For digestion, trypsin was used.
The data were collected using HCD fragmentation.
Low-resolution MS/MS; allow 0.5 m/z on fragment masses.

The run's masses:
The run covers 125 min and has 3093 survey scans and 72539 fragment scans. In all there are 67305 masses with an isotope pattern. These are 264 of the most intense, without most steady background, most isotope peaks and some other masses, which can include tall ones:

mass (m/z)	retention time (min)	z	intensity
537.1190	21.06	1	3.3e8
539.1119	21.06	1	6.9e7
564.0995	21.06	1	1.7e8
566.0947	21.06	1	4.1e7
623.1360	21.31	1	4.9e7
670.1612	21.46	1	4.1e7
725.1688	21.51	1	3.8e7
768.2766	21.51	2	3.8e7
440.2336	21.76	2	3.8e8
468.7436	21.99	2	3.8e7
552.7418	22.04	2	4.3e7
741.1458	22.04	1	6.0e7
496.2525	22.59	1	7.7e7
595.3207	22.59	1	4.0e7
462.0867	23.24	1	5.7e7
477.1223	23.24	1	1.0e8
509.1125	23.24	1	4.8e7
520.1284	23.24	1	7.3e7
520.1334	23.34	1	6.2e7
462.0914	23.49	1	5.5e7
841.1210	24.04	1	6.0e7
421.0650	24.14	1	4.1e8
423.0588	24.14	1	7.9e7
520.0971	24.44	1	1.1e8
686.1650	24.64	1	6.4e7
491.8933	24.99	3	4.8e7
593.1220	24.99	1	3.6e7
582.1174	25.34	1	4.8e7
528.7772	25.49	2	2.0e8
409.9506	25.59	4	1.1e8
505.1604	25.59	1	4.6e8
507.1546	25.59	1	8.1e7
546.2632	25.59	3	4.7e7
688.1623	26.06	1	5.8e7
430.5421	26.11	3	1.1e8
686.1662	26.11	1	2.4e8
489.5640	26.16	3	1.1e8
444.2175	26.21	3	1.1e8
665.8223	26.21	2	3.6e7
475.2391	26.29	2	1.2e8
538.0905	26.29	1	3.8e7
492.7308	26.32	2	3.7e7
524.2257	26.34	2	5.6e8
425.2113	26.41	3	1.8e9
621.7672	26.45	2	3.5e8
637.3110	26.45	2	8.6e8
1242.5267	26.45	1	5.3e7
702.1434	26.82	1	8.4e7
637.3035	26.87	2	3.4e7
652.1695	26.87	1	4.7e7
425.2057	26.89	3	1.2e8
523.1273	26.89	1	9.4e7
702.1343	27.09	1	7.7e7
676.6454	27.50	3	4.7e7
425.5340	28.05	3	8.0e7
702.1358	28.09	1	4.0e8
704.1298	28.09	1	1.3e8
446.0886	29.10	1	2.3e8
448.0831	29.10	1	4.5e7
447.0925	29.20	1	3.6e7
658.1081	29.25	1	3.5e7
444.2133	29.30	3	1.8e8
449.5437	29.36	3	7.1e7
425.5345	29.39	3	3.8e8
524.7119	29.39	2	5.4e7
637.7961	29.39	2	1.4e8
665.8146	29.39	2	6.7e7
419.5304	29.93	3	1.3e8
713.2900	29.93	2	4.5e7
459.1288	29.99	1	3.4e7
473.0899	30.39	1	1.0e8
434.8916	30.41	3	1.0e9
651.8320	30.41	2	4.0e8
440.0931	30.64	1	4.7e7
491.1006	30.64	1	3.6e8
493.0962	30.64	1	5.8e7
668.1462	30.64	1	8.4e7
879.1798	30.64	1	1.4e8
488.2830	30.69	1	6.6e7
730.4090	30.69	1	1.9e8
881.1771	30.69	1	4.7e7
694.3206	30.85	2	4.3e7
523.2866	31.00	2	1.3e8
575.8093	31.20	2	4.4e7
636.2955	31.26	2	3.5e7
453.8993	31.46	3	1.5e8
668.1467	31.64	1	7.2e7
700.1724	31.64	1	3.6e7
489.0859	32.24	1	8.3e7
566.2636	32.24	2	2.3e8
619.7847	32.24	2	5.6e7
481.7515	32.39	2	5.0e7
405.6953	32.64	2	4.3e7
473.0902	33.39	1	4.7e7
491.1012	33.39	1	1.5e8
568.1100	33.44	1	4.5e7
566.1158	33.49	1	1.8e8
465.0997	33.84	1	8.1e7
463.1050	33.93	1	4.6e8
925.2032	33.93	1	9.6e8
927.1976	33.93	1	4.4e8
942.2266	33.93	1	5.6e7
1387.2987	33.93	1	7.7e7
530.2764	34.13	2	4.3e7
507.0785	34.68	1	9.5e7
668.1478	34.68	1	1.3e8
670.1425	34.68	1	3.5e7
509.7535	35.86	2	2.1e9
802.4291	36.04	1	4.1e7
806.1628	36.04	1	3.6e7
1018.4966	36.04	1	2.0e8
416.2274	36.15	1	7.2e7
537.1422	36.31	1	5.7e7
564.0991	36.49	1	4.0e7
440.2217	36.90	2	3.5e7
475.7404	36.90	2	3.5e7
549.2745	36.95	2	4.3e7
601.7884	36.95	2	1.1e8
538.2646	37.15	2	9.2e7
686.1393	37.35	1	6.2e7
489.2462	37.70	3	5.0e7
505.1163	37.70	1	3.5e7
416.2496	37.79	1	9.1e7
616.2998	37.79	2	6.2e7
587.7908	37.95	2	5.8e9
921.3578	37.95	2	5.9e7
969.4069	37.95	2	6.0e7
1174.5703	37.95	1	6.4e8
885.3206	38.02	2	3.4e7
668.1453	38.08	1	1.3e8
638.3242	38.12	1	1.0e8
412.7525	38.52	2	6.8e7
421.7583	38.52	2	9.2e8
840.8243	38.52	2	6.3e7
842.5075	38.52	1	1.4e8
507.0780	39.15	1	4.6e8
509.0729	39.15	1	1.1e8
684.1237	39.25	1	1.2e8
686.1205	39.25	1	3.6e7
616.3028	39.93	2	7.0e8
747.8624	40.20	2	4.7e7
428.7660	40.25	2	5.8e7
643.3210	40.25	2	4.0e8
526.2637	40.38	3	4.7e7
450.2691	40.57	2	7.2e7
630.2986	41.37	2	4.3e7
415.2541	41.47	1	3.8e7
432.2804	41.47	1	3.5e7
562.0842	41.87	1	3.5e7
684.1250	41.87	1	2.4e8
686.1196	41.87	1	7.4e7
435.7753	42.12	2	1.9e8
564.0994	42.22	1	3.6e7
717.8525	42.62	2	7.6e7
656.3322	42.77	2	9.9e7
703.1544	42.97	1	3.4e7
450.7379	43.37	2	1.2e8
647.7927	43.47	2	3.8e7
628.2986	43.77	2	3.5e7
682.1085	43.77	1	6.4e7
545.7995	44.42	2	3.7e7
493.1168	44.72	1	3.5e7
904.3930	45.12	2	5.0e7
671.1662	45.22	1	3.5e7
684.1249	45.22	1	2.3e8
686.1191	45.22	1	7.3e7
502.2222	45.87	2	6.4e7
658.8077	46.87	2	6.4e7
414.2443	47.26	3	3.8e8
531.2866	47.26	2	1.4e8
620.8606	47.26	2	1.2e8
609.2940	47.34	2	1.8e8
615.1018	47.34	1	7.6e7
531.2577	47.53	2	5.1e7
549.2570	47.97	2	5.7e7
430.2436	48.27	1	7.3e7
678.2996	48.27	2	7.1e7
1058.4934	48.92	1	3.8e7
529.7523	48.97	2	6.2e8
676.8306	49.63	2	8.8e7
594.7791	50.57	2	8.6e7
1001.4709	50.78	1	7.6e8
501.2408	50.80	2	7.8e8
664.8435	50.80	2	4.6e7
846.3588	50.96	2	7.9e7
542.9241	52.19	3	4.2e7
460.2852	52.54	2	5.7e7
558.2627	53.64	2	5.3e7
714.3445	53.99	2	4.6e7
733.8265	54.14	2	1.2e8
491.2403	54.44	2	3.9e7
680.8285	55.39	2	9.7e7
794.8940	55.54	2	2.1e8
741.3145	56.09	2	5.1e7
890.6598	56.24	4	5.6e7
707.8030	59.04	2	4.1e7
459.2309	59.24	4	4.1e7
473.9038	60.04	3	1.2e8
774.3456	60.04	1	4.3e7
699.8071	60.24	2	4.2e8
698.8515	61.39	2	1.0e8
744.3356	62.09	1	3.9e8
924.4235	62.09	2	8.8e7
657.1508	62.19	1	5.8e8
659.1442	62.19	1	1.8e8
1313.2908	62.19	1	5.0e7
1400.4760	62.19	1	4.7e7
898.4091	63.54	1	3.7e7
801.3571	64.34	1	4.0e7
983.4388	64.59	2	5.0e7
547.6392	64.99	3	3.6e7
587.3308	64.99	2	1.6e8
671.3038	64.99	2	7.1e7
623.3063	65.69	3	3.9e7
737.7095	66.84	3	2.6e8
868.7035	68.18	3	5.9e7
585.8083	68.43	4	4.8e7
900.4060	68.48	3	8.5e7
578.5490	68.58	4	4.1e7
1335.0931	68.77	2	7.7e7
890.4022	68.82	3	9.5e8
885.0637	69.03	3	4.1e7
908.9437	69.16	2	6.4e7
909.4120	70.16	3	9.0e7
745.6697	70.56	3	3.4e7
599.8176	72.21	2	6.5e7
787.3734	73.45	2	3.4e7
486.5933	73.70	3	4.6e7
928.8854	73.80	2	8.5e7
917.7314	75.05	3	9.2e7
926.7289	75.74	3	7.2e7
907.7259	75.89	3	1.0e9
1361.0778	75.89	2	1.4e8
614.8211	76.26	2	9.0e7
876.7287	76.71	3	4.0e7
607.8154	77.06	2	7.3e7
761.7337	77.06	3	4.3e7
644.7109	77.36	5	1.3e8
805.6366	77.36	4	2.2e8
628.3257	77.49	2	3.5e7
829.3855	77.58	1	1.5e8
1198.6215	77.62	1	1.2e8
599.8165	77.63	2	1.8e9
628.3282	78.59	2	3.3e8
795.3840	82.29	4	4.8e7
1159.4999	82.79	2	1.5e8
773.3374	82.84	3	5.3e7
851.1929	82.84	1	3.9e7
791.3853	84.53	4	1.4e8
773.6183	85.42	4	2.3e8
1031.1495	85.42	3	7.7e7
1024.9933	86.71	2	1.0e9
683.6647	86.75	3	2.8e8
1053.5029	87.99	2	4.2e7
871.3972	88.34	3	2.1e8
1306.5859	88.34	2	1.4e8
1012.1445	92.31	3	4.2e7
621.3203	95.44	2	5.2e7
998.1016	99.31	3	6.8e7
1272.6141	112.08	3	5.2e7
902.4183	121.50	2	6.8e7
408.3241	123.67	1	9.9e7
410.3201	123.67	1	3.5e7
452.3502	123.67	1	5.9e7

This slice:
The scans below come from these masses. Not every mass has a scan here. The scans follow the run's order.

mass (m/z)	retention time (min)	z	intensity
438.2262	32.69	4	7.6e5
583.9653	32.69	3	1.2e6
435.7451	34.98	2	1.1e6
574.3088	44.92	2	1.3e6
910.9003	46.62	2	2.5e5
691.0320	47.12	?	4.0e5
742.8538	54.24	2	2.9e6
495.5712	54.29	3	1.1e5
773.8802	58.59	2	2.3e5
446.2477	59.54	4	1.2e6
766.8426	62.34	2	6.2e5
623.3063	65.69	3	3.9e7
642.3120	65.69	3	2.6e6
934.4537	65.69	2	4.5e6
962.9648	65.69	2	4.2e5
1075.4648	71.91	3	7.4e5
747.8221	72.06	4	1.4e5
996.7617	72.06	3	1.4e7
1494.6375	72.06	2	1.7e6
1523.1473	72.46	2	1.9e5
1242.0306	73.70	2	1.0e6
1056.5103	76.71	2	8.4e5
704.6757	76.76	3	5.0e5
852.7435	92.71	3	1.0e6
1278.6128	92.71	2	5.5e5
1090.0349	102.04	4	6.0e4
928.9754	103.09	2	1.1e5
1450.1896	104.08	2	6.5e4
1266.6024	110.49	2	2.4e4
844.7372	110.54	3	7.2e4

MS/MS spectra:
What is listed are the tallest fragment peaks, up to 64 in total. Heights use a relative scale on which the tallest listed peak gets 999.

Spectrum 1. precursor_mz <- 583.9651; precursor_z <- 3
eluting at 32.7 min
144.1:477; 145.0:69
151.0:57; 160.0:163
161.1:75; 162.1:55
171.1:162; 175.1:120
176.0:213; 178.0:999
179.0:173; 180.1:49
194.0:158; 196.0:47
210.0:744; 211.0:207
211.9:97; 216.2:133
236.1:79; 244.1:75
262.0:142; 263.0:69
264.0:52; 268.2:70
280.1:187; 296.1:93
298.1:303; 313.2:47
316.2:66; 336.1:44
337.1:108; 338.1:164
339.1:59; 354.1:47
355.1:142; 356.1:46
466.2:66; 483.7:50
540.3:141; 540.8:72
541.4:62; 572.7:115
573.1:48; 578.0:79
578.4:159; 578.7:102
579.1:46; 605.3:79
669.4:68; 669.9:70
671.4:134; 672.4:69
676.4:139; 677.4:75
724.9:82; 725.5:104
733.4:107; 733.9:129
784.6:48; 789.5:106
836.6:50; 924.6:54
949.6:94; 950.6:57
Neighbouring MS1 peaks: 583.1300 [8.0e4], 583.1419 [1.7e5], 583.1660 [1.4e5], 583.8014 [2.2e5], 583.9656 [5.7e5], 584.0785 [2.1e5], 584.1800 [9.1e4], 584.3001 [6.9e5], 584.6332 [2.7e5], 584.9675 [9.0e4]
Peak identities:
175.1  y1
338.1  y2
466.2  y3
540.3  y8^2+
669.4  y10^2+
733.4  y11^2+
671.4  b5
784.6  b6
676.4  y5-NH3
268.2  b2-NH3
578.4  precursor-H2O^3+
672.4  b5 iso1
677.4  y5-NH3 iso1
Candidates, best first:
1) QRQEELC[Carbamidomethyl]LARQYR (0.99)

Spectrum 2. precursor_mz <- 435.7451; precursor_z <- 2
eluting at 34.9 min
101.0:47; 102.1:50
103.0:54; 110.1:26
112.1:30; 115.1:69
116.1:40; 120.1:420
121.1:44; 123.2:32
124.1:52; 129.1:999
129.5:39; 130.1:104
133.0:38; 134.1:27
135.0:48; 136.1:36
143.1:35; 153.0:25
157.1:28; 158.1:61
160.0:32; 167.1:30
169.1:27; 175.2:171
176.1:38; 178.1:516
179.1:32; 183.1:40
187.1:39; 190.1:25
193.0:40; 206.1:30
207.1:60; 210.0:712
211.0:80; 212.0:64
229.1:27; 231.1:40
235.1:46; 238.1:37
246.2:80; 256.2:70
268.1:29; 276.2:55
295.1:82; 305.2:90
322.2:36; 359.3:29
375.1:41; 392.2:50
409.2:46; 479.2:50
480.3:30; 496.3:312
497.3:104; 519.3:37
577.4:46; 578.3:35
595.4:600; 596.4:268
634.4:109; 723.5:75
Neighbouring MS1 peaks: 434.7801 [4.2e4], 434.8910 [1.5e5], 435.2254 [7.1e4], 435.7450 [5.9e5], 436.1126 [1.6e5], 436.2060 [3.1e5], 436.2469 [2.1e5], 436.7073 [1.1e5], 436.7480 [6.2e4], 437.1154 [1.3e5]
Peak identities:
175.2  y1
246.2  y2
595.4  y5
276.2  b2
158.1  y1-NH3
229.1  y2-NH3
577.4  y5-H2O
359.3  b3-H2O
120.1  F immonium
596.4  y5 iso1
Candidates, best first:
1) KFTTFAR (0.85)

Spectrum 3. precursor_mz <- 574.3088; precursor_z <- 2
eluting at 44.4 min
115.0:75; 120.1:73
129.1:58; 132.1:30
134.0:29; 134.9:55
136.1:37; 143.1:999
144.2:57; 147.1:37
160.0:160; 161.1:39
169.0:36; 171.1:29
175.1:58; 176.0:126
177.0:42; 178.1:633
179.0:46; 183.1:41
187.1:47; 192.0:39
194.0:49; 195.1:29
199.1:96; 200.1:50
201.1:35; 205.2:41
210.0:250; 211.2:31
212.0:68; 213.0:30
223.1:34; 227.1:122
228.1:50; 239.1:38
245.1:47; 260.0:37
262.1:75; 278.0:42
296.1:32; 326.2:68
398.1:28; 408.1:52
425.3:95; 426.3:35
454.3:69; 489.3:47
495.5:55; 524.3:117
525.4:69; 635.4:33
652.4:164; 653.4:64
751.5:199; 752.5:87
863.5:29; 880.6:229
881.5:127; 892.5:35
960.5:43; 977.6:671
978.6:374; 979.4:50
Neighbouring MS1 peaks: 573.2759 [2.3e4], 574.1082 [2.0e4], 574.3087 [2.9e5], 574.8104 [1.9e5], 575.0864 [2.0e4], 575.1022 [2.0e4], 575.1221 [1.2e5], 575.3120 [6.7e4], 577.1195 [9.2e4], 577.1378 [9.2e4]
Peak identities:
175.1  y1
425.3  y3
524.3  y4
652.4  y5
751.5  y6
880.6  y7
977.6  y8
489.3  y8^2+
171.1  b2
245.1  y2-NH3
635.4  y5-NH3
863.5  y7-NH3
960.5  y8-NH3
143.1  a2
426.3  y3 iso1
653.4  y5 iso1
752.5  y6 iso1
881.5  y7 iso1
978.6  y8 iso1
Candidates, best first:
1) GIPEVQVYSR (0.99)

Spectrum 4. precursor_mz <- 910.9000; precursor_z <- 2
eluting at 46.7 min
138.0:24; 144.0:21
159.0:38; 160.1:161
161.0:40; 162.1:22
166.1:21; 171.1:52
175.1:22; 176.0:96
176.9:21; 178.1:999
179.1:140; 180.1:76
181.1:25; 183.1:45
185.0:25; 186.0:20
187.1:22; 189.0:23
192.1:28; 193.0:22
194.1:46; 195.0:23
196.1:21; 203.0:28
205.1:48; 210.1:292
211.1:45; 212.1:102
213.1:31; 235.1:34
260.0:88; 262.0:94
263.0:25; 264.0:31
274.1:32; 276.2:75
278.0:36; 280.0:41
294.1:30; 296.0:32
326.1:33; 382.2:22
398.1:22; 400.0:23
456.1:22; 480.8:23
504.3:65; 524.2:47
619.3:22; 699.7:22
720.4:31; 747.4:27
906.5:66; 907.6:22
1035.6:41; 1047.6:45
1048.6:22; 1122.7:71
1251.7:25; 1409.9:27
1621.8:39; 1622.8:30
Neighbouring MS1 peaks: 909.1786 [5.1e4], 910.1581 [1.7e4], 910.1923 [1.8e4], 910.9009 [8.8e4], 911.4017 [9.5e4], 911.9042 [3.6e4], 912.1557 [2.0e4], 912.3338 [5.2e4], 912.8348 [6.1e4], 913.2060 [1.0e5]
Peak identities:
175.1  y1
276.2  y2
504.3  y4
619.3  y5
720.4  y6
906.5  y7
1035.6  y8
1122.7  y9
1251.7  y10
1409.9  y12
1621.8  y14
183.1  b2-NH3
159.0  W immonium
907.6  y7 iso1
1622.8  y14 iso1
Candidates, best first:
1) AQPDGTESEWTDVETR (0.90)

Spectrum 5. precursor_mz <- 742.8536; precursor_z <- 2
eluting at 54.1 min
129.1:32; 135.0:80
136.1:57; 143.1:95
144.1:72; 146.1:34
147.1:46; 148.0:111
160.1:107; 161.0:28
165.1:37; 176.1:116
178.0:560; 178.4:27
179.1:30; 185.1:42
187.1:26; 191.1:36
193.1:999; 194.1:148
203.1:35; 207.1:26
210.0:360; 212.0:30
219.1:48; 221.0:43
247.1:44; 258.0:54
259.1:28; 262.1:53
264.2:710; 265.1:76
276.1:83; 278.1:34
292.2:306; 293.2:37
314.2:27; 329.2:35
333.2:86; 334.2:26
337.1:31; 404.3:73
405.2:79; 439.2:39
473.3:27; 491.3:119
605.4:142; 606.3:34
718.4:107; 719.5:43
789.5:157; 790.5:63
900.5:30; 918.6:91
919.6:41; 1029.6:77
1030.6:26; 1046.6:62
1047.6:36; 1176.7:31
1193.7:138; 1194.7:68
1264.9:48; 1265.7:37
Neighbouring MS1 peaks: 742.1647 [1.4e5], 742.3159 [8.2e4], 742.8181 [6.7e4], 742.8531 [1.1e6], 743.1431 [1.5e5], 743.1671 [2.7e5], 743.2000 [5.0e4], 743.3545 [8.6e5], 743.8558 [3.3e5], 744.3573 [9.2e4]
Peak identities:
147.1  y1
276.1  y2
333.2  y3
404.3  y4
491.3  y5
605.4  y6
718.4  y7
789.5  y8
918.6  y9
1046.6  y10
1193.7  y11
221.0  b1
292.2  b2
439.2  b3
129.1  y1-H2O
473.3  y5-H2O
900.5  y9-H2O
1029.6  y10-NH3
1176.7  y11-NH3
193.1  a1
264.2  a2
606.3  y6 iso1
719.5  y7 iso1
790.5  y8 iso1
919.6  y9 iso1
1030.6  y10-NH3 iso1
1047.6  y10 iso1
1194.7  y11 iso1
Candidates, best first:
1) [Carbamidomethyl]-YAFQEALNSAGEK (0.85)

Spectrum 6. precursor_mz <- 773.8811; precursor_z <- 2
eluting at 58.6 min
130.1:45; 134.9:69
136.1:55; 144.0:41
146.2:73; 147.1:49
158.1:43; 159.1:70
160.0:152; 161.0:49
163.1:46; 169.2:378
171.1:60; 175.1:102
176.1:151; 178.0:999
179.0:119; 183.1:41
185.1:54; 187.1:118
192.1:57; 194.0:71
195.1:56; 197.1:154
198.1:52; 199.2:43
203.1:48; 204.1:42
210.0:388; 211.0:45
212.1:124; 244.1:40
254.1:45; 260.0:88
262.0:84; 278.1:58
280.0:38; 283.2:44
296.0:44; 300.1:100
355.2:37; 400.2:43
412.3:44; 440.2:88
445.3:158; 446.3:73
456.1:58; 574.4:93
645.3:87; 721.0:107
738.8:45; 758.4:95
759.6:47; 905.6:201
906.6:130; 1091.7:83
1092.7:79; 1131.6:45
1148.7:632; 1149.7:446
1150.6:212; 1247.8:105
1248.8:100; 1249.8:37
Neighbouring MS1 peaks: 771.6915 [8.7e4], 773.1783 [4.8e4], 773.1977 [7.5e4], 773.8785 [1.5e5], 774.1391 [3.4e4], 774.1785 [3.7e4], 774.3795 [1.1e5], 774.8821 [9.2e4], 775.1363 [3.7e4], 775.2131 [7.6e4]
Peak identities:
445.3  y5
574.4  y6
645.3  y7
758.4  y8
905.6  y9
1091.7  y11
1148.7  y12
1247.8  y13
203.1  b2
300.1  b3
456.1  b5
158.1  y1-NH3
185.1  b2-H2O
175.1  y1 or a2
906.6  y9 iso1
1149.7  y12 iso1
1248.8  y13 iso1
Candidates, best first:
1) SDPVGGEFLAEGGGVR (0.99)

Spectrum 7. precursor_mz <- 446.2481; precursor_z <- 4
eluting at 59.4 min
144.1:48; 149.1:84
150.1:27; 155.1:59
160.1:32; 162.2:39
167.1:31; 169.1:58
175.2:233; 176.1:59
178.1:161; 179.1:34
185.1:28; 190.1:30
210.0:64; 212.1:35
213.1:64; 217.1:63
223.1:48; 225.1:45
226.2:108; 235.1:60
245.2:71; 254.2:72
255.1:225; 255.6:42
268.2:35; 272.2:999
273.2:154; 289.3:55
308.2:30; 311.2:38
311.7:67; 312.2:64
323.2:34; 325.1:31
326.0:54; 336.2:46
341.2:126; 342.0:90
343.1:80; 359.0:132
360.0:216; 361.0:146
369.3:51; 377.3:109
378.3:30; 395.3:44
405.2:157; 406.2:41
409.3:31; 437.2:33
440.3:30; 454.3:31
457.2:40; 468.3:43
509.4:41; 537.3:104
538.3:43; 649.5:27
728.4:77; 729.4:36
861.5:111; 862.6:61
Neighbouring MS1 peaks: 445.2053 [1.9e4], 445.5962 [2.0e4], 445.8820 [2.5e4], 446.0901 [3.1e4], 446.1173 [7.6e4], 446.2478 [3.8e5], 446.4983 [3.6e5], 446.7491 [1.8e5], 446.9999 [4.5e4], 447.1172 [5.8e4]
Peak identities:
175.2  y1
272.2  y2
728.4  y6
226.2  b2
341.2  b3
537.3  b5
254.2  y2-H2O
255.1  y2-NH3
369.3  y3-H2O
323.2  b3-H2O
538.3  b5 iso1
Candidates, best first:
1) PKDPVIPGIHPFPDPR (0.85)

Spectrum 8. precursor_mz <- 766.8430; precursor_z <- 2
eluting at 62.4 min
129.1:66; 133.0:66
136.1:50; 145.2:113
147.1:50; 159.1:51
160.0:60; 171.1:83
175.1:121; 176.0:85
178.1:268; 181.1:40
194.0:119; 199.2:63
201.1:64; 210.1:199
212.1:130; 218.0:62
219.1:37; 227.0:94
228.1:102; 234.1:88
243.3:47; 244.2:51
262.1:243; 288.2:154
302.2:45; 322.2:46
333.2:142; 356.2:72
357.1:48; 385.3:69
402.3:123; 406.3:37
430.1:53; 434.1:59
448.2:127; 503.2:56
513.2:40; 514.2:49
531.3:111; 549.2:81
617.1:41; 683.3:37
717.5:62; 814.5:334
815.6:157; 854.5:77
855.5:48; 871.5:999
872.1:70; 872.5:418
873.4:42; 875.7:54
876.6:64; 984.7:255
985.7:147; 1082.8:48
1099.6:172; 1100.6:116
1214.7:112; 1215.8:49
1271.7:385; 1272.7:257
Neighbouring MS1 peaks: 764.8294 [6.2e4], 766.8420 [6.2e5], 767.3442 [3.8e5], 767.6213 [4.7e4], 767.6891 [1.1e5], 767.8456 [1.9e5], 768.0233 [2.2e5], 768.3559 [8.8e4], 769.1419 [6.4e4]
Peak identities:
175.1  y1
288.2  y2
402.3  y3
717.5  y5
814.5  y6
871.5  y7
984.7  y8
1099.6  y9
1214.7  y10
1271.7  y11
262.1  b2
434.1  b4
549.2  b5
385.3  y3-NH3
854.5  y7-NH3
244.2  b2-H2O
302.2  b3-NH3
234.1  a2
406.3  a4
531.3  b5-H2O or y4
159.1  W immonium
815.6  y6 iso1
855.5  y7-NH3 iso1
985.7  y8 iso1
1100.6  y9 iso1
1215.8  y10 iso1
1272.7  y11 iso1
Candidates, best first:
1) TC[Carbamidomethyl]GDDIGPWENLR (0.99)

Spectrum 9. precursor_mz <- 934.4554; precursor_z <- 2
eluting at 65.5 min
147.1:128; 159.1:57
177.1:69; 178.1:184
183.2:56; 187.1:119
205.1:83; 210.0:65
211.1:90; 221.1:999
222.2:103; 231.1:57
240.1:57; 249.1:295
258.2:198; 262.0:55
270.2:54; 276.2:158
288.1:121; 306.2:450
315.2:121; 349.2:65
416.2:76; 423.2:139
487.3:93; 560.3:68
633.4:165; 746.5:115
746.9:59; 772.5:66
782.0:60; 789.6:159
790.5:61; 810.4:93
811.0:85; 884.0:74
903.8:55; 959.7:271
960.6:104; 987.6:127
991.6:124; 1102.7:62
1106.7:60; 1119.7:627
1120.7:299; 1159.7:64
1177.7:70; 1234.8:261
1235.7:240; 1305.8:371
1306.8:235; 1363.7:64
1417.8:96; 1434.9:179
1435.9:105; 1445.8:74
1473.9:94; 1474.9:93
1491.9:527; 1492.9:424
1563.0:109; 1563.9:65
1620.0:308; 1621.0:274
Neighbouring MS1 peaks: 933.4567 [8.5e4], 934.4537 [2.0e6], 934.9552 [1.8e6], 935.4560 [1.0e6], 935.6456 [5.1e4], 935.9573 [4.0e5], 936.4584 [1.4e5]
Peak identities:
147.1  y1
276.2  y2
423.2  y3
633.4  y5
789.6  y6
959.7  y8
1119.7  y9
560.3  y9^2+
1234.8  y10
1305.8  y11
1434.9  y12
1491.9  y13
746.5  y13^2+
1563.0  y14
782.0  y14^2+
1620.0  y15
810.4  y15^2+
884.0  y16^2+
249.1  b2
306.2  b3
1445.8  b14
258.2  y2-H2O
772.5  y6-NH3
1102.7  y9-NH3
1473.9  y13-H2O
231.1  b2-H2O
288.1  b3-H2O
416.2  b5-H2O
221.1  a2
349.2  a4
1417.8  y12-NH3 or a14
790.5  y6 iso1
960.6  y8 iso1
1120.7  y9 iso1
1306.8  y11 iso1
1435.9  y12 iso1
1474.9  y13-H2O iso1
1492.9  y13 iso1
1563.9  y14 iso1
1621.0  y15 iso1
Candidates, best first:
1) TFGAGEADC[Carbamidomethyl]GLRPLFEK (0.99)

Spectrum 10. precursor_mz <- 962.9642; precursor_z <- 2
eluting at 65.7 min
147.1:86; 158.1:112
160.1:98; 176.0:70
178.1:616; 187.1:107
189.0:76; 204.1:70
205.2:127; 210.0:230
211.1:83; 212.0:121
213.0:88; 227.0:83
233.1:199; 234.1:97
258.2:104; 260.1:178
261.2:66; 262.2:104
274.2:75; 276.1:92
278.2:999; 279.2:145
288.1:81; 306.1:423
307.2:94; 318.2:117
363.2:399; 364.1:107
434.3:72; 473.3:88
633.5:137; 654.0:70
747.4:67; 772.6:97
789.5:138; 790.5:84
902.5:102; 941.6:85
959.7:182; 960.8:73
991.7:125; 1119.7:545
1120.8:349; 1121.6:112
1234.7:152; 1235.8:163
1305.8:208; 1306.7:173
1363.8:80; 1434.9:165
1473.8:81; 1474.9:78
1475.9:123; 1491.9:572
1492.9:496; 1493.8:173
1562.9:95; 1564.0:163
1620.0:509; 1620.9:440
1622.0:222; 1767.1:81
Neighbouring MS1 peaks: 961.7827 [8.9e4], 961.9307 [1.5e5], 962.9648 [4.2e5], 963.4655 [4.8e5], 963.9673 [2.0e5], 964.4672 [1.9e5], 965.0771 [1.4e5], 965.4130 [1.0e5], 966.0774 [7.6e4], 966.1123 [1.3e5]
Compared with scan 9, this peptide measures about 57.02 Da heavier. Recurring here: that scan's y8, y9, y10, y11, y12, y13, y14 and y15. Shifted by that mass: scan 9's b2 to 306.1, b3 to 363.2.
Peak identities:
633.5  y5
789.5  y6
959.7  y8
1119.7  y9
1234.7  y10
1305.8  y11
1434.9  y12
1491.9  y13
1562.9  y14
1620.0  y15
1767.1  y16
306.1  b2
363.2  b3
434.3  b4
258.2  y2-H2O
772.6  y6-NH3
941.6  y8-H2O
1473.8  y13-H2O
288.1  b2-H2O
473.3  b5-H2O
278.2  a2
364.1  b3 iso1
790.5  y6 iso1
960.8  y8 iso1
1120.8  y9 iso1
1306.7  y11 iso1
1492.9  y13 iso1
1620.9  y15 iso1
Candidates, best first:
1) [Carbamidomethyl]-TFGAGEADC[Carbamidomethyl]GLRPLFEK (0.85)

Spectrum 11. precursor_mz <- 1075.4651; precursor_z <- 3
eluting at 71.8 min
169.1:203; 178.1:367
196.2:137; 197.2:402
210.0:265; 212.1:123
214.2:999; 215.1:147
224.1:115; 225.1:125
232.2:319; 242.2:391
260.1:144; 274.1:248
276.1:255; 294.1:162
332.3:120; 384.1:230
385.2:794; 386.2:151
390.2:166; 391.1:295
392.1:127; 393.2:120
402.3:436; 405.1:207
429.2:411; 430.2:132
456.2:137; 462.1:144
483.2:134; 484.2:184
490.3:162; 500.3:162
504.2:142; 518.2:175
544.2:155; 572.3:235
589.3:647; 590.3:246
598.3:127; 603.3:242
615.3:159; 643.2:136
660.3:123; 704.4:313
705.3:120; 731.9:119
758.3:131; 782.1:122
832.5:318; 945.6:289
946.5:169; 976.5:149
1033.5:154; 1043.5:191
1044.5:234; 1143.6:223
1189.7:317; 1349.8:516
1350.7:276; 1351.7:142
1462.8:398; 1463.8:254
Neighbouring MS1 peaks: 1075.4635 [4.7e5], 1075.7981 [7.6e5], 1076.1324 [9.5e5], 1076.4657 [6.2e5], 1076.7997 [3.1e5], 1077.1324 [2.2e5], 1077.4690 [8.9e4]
Peak identities:
332.3  y3
429.2  y4
589.3  y5
704.4  y6
832.5  y7
945.6  y8
1189.7  y10
1349.8  y11
1462.8  y12
731.9  y12^2+
598.3  y15^3+
976.5  y16^2+
242.2  b2
402.3  b3
224.1  b2-H2O
225.1  b2-NH3
385.2  b3-NH3
484.2  b4-NH3
758.3  b6-H2O
1043.5  b9-H2O
1044.5  b9-NH3
1143.6  b10-NH3
214.2  a2
386.2  b3-NH3 iso1
430.2  y4 iso1
590.3  y5 iso1
705.3  y6 iso1
946.5  y8 iso1
1350.7  y11 iso1
1463.8  y12 iso1
Candidates, best first:
1) QIC[Carbamidomethyl]VC[Carbamidomethyl]DNGNVLC[Carbamidomethyl]DDVIC[Carbamidomethyl]DELKDC[Carbamidomethyl]PNAK (0.90)

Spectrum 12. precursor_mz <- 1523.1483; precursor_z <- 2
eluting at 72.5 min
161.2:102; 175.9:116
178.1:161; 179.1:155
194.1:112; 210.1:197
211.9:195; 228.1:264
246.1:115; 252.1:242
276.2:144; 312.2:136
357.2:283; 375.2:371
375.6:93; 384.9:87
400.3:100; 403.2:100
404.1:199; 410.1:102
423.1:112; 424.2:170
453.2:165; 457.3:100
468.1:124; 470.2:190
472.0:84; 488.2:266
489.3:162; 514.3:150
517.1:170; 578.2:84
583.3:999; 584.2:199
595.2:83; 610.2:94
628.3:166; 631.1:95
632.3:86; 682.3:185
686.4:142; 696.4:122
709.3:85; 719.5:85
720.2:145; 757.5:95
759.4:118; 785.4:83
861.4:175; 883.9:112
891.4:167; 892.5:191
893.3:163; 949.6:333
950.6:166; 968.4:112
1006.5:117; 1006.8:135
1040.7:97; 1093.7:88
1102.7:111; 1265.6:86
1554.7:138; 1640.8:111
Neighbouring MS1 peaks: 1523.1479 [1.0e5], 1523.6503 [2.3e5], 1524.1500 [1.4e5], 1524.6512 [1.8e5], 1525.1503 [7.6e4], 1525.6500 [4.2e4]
Peak identities:
276.2  y2
423.1  y3
583.3  y4
682.3  y5
892.5  y7
949.6  y8
1006.5  y9
1093.7  y10
1265.6  y12
1640.8  y15
246.1  b2
375.2  b3
488.2  b4
891.4  b8
228.1  b2-H2O
357.2  b3-H2O
470.2  b4-H2O
584.2  y4 iso1
950.6  y8 iso1
Candidates, best first:
1) [Carbamidomethyl]-STELC[Carbamidomethyl]AGDLAGGTDSC[Carbamidomethyl]QGDSGGPLVC[Carbamidomethyl]FEK (0.75)

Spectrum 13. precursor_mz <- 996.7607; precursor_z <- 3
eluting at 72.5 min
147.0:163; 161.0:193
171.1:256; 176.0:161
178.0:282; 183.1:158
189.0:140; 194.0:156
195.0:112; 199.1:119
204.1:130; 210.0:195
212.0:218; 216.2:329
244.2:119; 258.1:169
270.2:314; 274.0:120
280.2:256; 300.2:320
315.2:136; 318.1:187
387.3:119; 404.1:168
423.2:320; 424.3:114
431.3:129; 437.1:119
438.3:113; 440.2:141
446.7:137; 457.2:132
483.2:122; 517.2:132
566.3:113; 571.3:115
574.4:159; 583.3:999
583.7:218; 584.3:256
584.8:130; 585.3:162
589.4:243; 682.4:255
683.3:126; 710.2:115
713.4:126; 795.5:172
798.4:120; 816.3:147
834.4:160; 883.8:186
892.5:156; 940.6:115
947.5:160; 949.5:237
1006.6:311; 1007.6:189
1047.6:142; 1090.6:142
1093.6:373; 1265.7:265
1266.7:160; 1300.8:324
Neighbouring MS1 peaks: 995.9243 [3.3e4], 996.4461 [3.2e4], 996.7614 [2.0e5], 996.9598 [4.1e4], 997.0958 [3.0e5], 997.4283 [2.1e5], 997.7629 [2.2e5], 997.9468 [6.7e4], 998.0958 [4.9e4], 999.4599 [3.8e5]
Peak identities:
147.0  y1
423.2  y3
583.3  y4
682.4  y5
795.5  y6
892.5  y7
949.5  y8
1006.6  y9
1093.6  y10
1265.7  y12
189.0  b2
318.1  b3
431.3  b4
216.2  b4^2+
834.4  b8
947.5  b9
798.4  b16^2+
258.1  y2-H2O
171.1  b2-H2O
300.2  b3-H2O
816.3  b8-H2O
424.3  y3 iso1
683.3  y5 iso1
1007.6  y9 iso1
1266.7  y12 iso1
Candidates, best first:
1) STELC[Carbamidomethyl]AGDLAGGTDSC[Carbamidomethyl]QGDSGGPLVC[Carbamidomethyl]FEK (0.99)

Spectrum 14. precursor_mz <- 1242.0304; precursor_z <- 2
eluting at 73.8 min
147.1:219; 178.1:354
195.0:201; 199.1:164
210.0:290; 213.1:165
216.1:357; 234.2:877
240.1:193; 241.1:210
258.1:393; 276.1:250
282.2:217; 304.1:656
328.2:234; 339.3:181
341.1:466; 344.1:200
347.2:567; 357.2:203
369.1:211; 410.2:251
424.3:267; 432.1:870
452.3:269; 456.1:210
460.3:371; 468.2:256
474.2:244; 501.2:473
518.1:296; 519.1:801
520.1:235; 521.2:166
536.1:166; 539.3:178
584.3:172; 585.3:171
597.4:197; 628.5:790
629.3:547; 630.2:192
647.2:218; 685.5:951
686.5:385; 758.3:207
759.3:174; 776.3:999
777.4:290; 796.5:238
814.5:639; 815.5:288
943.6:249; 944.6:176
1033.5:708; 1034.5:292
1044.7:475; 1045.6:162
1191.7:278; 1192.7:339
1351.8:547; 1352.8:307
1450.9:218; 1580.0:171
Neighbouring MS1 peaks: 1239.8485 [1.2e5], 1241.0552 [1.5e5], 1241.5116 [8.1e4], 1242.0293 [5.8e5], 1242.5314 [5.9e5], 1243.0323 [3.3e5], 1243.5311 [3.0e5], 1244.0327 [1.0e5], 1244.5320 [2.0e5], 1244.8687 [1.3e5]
Peak identities:
147.1  y1
234.2  y2
347.2  y3
460.3  y4
628.5  y6
685.5  y7
814.5  y8
943.6  y9
1044.7  y10
1191.7  y11
1351.8  y12
1450.9  y13
536.1  b4
647.2  b5
776.3  b6
1033.5  b8
796.5  y8-H2O
432.1  b3-NH3
518.1  b4-H2O
519.1  b4-NH3
758.3  b6-H2O
520.1  b4-NH3 iso1
686.5  y7 iso1
777.4  b6 iso1
815.5  y8 iso1
944.6  y9 iso1
1034.5  b8 iso1
1045.6  y10 iso1
1352.8  y12 iso1
Candidates, best first:
1) C[Carbamidomethyl]C[Carbamidomethyl]QSQ[Ammonia-loss]EQEVC[Carbamidomethyl]FTEEGPALISK (0.40)
2) C[Carbamidomethyl]C[Carbamidomethyl]Q[Ammonia-loss]SQEQEVC[Carbamidomethyl]FTEEGPALISK (0.35)

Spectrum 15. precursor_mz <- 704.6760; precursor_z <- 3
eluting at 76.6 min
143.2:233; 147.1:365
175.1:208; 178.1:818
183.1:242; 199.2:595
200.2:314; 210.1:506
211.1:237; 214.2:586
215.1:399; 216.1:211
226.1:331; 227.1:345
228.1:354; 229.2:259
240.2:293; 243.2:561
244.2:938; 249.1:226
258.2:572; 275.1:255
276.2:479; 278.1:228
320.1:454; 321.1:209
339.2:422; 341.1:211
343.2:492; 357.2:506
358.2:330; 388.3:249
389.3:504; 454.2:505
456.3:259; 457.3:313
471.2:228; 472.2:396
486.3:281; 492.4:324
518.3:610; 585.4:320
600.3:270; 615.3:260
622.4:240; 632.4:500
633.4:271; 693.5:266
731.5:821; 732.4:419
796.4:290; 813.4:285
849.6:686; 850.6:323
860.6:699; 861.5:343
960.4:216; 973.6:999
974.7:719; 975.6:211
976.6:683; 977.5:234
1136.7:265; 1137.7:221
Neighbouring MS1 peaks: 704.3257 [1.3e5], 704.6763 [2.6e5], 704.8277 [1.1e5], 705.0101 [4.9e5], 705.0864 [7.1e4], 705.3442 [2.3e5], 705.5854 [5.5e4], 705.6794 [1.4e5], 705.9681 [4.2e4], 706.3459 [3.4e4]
Peak identities:
147.1  y1
276.2  y2
389.3  y3
518.3  y4
632.4  y5
731.5  y6
860.6  y7
973.6  y8
1136.7  y9
214.2  b2
343.2  b3
457.3  b4
813.4  b7
976.6  b8
615.3  y5-NH3
796.4  b7-NH3
633.4  y5 iso1
732.4  y6 iso1
861.5  y7 iso1
974.7  y8 iso1
977.5  b8 iso1
1137.7  y9 iso1
Candidates, best first:
1) VNENLENYYLEVNELEK (0.99)

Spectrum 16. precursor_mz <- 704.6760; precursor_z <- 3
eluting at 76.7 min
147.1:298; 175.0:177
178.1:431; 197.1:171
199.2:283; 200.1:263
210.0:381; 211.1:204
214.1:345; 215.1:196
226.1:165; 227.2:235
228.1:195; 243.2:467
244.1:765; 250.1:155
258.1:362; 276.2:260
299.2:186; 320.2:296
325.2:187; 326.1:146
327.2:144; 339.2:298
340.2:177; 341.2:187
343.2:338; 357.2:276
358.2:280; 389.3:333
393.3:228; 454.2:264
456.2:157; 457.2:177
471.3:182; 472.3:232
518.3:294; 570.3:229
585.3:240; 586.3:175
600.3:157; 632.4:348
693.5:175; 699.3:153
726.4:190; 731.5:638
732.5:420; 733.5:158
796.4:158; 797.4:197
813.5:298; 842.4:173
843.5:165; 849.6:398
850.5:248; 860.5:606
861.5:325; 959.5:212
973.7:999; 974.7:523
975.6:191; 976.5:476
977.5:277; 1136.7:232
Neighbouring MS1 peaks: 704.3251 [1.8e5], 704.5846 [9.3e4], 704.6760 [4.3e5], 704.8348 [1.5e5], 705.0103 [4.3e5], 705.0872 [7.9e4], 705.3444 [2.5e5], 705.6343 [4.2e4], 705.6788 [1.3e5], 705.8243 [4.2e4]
The same precursor as scan 15 and at about the same time. The peaks in common include scan 15's y2, y3, y4, y5, y6, y7, y8 and y9.
Peak identities:
147.1  y1
276.2  y2
389.3  y3
518.3  y4
632.4  y5
731.5  y6
860.5  y7
973.7  y8
1136.7  y9
214.1  b2
343.2  b3
457.2  b4
699.3  b6
813.5  b7
976.5  b8
325.2  b3-H2O
796.4  b7-NH3
570.3  b5 or b9^2+
861.5  y7 iso1
974.7  y8 iso1
977.5  b8 iso1
Candidates, best first:
1) VNENLENYYLEVNELEK (0.99)

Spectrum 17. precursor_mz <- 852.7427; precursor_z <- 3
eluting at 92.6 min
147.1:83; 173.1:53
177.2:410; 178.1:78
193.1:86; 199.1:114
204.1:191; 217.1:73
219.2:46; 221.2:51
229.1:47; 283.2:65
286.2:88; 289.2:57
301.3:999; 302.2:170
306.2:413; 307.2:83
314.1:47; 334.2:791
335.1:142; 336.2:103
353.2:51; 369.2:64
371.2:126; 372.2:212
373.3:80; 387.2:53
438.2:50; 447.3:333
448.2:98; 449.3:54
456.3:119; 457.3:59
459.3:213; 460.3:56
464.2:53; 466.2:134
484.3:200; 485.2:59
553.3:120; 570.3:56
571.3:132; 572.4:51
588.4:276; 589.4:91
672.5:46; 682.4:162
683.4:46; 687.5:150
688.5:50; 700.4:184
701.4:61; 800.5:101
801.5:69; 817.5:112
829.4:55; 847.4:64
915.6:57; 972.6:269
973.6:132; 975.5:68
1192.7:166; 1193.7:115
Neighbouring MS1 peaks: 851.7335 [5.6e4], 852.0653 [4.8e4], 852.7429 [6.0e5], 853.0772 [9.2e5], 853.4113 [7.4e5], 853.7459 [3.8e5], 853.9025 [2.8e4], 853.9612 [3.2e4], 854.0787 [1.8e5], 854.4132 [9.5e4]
Peak identities:
147.1  y1
204.1  y2
301.3  y3
372.2  y4
459.3  y5
588.4  y6
687.5  y7
800.5  y8
915.6  y9
972.6  y10
1192.7  y12
334.2  b3
447.3  b4
817.5  b8
283.2  y3-H2O
570.3  y6-H2O
571.3  y6-NH3
177.2  a2
306.2  a3
448.2  b4 iso1
460.3  y5 iso1
572.4  y6-NH3 iso1
589.4  y6 iso1
688.5  y7 iso1
973.6  y10 iso1
1193.7  y12 iso1
Candidates, best first:
1) GFEIPTN[Deamidated]GLSEFAGYGDLVESAPGK (0.90)

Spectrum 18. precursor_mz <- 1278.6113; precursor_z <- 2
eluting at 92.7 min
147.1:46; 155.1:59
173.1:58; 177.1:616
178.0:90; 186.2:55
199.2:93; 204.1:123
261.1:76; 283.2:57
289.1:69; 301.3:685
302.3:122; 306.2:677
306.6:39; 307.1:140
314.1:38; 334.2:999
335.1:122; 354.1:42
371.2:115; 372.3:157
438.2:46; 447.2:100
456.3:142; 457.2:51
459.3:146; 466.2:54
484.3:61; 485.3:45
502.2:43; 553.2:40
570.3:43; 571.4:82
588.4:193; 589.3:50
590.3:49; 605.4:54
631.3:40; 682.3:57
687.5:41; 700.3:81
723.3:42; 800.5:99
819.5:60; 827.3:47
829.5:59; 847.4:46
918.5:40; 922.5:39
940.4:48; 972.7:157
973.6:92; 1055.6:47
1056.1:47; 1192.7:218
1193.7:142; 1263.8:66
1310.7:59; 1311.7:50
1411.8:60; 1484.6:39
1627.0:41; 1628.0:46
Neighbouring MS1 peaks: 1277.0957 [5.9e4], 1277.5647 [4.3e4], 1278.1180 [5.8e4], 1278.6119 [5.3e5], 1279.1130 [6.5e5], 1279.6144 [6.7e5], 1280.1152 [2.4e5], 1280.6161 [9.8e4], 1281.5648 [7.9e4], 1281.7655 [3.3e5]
Same neutral mass as scan 17, at another charge and at about the same time. Recurring here: scan 17's y3, y4, y5, y6, y7, y8, y10 and y12.
Peak identities:
147.1  y1
204.1  y2
301.3  y3
372.3  y4
459.3  y5
588.4  y6
687.5  y7
800.5  y8
972.7  y10
1192.7  y12
1263.8  y13
1627.0  y16
1055.6  y21^2+
334.2  b3
447.2  b4
186.2  y2-H2O
283.2  y3-H2O
570.3  y6-H2O
571.4  y6-NH3
177.1  a2
306.2  a3
589.3  y6 iso1
973.6  y10 iso1
1193.7  y12 iso1
1628.0  y16 iso1
Candidates, best first:
1) GFEIPTN[Deamidated]GLSEFAGYGDLVESAPGK (0.70)

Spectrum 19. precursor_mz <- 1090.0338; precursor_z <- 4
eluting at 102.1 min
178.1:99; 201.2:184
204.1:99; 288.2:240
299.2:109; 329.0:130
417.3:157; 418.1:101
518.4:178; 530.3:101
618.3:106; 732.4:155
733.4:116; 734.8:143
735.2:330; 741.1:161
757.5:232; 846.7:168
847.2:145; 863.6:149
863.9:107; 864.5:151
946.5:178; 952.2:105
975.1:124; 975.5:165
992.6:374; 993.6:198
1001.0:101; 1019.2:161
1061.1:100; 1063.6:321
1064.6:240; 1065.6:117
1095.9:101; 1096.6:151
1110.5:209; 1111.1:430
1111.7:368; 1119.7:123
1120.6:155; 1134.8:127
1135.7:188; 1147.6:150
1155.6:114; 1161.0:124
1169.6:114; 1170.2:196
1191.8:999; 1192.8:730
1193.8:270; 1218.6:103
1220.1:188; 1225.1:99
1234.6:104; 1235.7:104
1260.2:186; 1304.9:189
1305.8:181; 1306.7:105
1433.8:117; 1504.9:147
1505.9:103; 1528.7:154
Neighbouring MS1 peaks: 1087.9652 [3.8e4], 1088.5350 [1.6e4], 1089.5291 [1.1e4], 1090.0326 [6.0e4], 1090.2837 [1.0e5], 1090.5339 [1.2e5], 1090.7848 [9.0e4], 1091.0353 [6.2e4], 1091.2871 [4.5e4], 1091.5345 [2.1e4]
Peak identities:
288.2  y2
417.3  y3
518.4  y4
732.4  y6
863.6  y7
992.6  y8
1063.6  y9
1191.8  y11
1304.9  y12
1433.8  y13
1504.9  y14
1111.1  y21^2+
757.5  b6
1234.6  b9
975.1  b15^2+
1119.7  b18^2+
1218.6  b20^2+
1260.2  b21-H2O^2+
993.6  y8 iso1
1064.6  y9 iso1
1192.8  y11 iso1
1305.8  y12 iso1
1505.9  y14 iso1
Candidates, best first:
1) NREELDKYWSQQIEESTTVVTSQTAEIGAAEMTLTELR (0.99)

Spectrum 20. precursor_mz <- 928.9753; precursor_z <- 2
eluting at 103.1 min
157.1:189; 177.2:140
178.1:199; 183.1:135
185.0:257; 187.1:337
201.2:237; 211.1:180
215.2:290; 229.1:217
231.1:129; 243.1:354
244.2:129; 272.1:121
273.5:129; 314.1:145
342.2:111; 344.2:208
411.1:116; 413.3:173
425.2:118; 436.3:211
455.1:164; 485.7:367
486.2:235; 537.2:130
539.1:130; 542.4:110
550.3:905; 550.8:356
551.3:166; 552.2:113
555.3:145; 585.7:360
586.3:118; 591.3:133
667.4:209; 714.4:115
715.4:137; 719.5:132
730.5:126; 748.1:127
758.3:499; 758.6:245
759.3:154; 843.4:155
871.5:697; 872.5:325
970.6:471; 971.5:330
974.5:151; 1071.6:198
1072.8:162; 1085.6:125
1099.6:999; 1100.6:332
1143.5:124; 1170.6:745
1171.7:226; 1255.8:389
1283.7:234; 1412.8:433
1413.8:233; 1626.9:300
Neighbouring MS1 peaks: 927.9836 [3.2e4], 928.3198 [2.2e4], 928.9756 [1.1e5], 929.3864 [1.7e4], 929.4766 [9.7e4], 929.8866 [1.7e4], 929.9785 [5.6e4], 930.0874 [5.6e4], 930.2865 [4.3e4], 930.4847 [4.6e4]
Peak identities:
231.1  y2
758.6  y7
272.1  b2
758.3  b7
871.5  b8
436.3  b8^2+
970.6  b9
550.3  b10^2+
1170.6  b11
1283.7  b12
1412.8  b13
1626.9  b15
730.5  a7
1071.6  a10
1099.6  y10 or b10
872.5  b8 iso1
971.5  b9 iso1
1171.7  b11 iso1
1413.8  b13 iso1
Candidates, best first:
1) DRPSAAC[Carbamidomethyl]IVEALEVDVL (0.99)

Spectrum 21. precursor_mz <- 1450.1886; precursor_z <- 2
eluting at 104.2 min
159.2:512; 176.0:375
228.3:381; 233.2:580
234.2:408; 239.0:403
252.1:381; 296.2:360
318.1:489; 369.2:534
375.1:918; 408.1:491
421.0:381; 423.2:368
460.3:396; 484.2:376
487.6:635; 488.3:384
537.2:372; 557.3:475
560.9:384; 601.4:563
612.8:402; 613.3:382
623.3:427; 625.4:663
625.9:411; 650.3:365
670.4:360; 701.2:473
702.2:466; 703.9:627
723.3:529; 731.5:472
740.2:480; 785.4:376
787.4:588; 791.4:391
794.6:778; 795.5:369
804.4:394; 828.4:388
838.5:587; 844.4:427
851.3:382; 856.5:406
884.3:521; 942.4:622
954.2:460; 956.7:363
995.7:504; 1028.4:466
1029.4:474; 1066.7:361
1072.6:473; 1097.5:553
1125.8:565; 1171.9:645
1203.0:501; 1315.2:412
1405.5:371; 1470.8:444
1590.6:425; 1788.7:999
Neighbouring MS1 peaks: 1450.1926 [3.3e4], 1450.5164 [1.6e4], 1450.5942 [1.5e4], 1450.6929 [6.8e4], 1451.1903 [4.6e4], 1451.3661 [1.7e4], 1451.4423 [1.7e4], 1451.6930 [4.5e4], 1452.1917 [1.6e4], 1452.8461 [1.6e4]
Peak identities:
408.1  y3
537.2  y4
723.3  y6
794.6  y7
1028.4  y9
942.4  y17^2+
228.3  b3
488.3  b5
670.4  b7-H2O
795.5  y7 iso1
Candidates, best first:
1) LGGLM[Oxidation]EADVNEEGVQEALSFAVSEFNK (0.65)

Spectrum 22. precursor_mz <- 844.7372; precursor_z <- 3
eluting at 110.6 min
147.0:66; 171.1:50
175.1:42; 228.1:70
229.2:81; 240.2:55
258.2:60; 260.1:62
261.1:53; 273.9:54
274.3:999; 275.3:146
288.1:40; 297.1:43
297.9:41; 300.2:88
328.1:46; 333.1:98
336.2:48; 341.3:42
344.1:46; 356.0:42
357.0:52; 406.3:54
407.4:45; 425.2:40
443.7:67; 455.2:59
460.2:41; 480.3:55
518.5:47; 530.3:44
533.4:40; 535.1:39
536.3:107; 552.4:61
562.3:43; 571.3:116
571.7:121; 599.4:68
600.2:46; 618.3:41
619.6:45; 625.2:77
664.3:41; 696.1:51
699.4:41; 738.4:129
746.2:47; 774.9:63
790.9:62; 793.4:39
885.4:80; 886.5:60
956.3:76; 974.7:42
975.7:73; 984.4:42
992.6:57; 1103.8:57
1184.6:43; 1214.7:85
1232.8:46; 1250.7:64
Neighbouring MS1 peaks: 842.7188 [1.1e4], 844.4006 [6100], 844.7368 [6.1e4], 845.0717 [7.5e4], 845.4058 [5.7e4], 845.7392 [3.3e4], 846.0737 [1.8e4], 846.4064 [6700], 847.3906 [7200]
Peak identities:
147.0  y1
260.1  y2
536.3  y4
664.3  y5
992.6  y8
774.9  y13^2+
333.1  b3
625.2  b5
738.4  b6
885.4  b7
984.4  b8
1184.6  b10
974.7  y8-H2O
Candidates, best first:
1) C[Carbamidomethyl]GDYELFVEAVEQNTLQEFLK (0.99)

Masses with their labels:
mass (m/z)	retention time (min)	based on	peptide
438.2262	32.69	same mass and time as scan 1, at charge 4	QRQEELC[Carbamidomethyl]LARQYR
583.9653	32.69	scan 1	QRQEELC[Carbamidomethyl]LARQYR
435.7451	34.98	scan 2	KFTTFAR
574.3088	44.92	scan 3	GIPEVQVYSR
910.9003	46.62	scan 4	AQPDGTESEWTDVETR
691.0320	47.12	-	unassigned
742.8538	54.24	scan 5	[Carbamidomethyl]-YAFQEALNSAGEK
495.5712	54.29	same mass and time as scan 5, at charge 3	[Carbamidomethyl]-YAFQEALNSAGEK
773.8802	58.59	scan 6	SDPVGGEFLAEGGGVR
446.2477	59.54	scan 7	PKDPVIPGIHPFPDPR
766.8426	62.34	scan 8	TC[Carbamidomethyl]GDDIGPWENLR
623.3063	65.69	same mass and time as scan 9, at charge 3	TFGAGEADC[Carbamidomethyl]GLRPLFEK
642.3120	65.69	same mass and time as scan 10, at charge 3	[Carbamidomethyl]-TFGAGEADC[Carbamidomethyl]GLRPLFEK
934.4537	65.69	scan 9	TFGAGEADC[Carbamidomethyl]GLRPLFEK
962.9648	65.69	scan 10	[Carbamidomethyl]-TFGAGEADC[Carbamidomethyl]GLRPLFEK
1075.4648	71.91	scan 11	QIC[Carbamidomethyl]VC[Carbamidomethyl]DNGNVLC[Carbamidomethyl]DDVIC[Carbamidomethyl]DELKDC[Carbamidomethyl]PNAK
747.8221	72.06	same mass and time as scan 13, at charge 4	STELC[Carbamidomethyl]AGDLAGGTDSC[Carbamidomethyl]QGDSGGPLVC[Carbamidomethyl]FEK
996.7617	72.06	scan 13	STELC[Carbamidomethyl]AGDLAGGTDSC[Carbamidomethyl]QGDSGGPLVC[Carbamidomethyl]FEK
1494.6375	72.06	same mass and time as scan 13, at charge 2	STELC[Carbamidomethyl]AGDLAGGTDSC[Carbamidomethyl]QGDSGGPLVC[Carbamidomethyl]FEK
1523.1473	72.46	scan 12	[Carbamidomethyl]-STELC[Carbamidomethyl]AGDLAGGTDSC[Carbamidomethyl]QGDSGGPLVC[Carbamidomethyl]FEK (uncertain)
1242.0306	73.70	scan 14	C[Carbamidomethyl]C[Carbamidomethyl]QSQ[Ammonia-loss]EQEVC[Carbamidomethyl]FTEEGPALISK (only a guess)
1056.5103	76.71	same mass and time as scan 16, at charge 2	VNENLENYYLEVNELEK
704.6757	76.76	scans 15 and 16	VNENLENYYLEVNELEK
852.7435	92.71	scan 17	GFEIPTN[Deamidated]GLSEFAGYGDLVESAPGK
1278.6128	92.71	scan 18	GFEIPTN[Deamidated]GLSEFAGYGDLVESAPGK (uncertain)
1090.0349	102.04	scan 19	NREELDKYWSQQIEESTTVVTSQTAEIGAAEMTLTELR
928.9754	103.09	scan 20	DRPSAAC[Carbamidomethyl]IVEALEVDVL
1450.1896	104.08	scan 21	LGGLM[Oxidation]EADVNEEGVQEALSFAVSEFNK (uncertain)
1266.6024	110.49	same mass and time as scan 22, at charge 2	C[Carbamidomethyl]GDYELFVEAVEQNTLQEFLK
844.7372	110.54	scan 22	C[Carbamidomethyl]GDYELFVEAVEQNTLQEFLK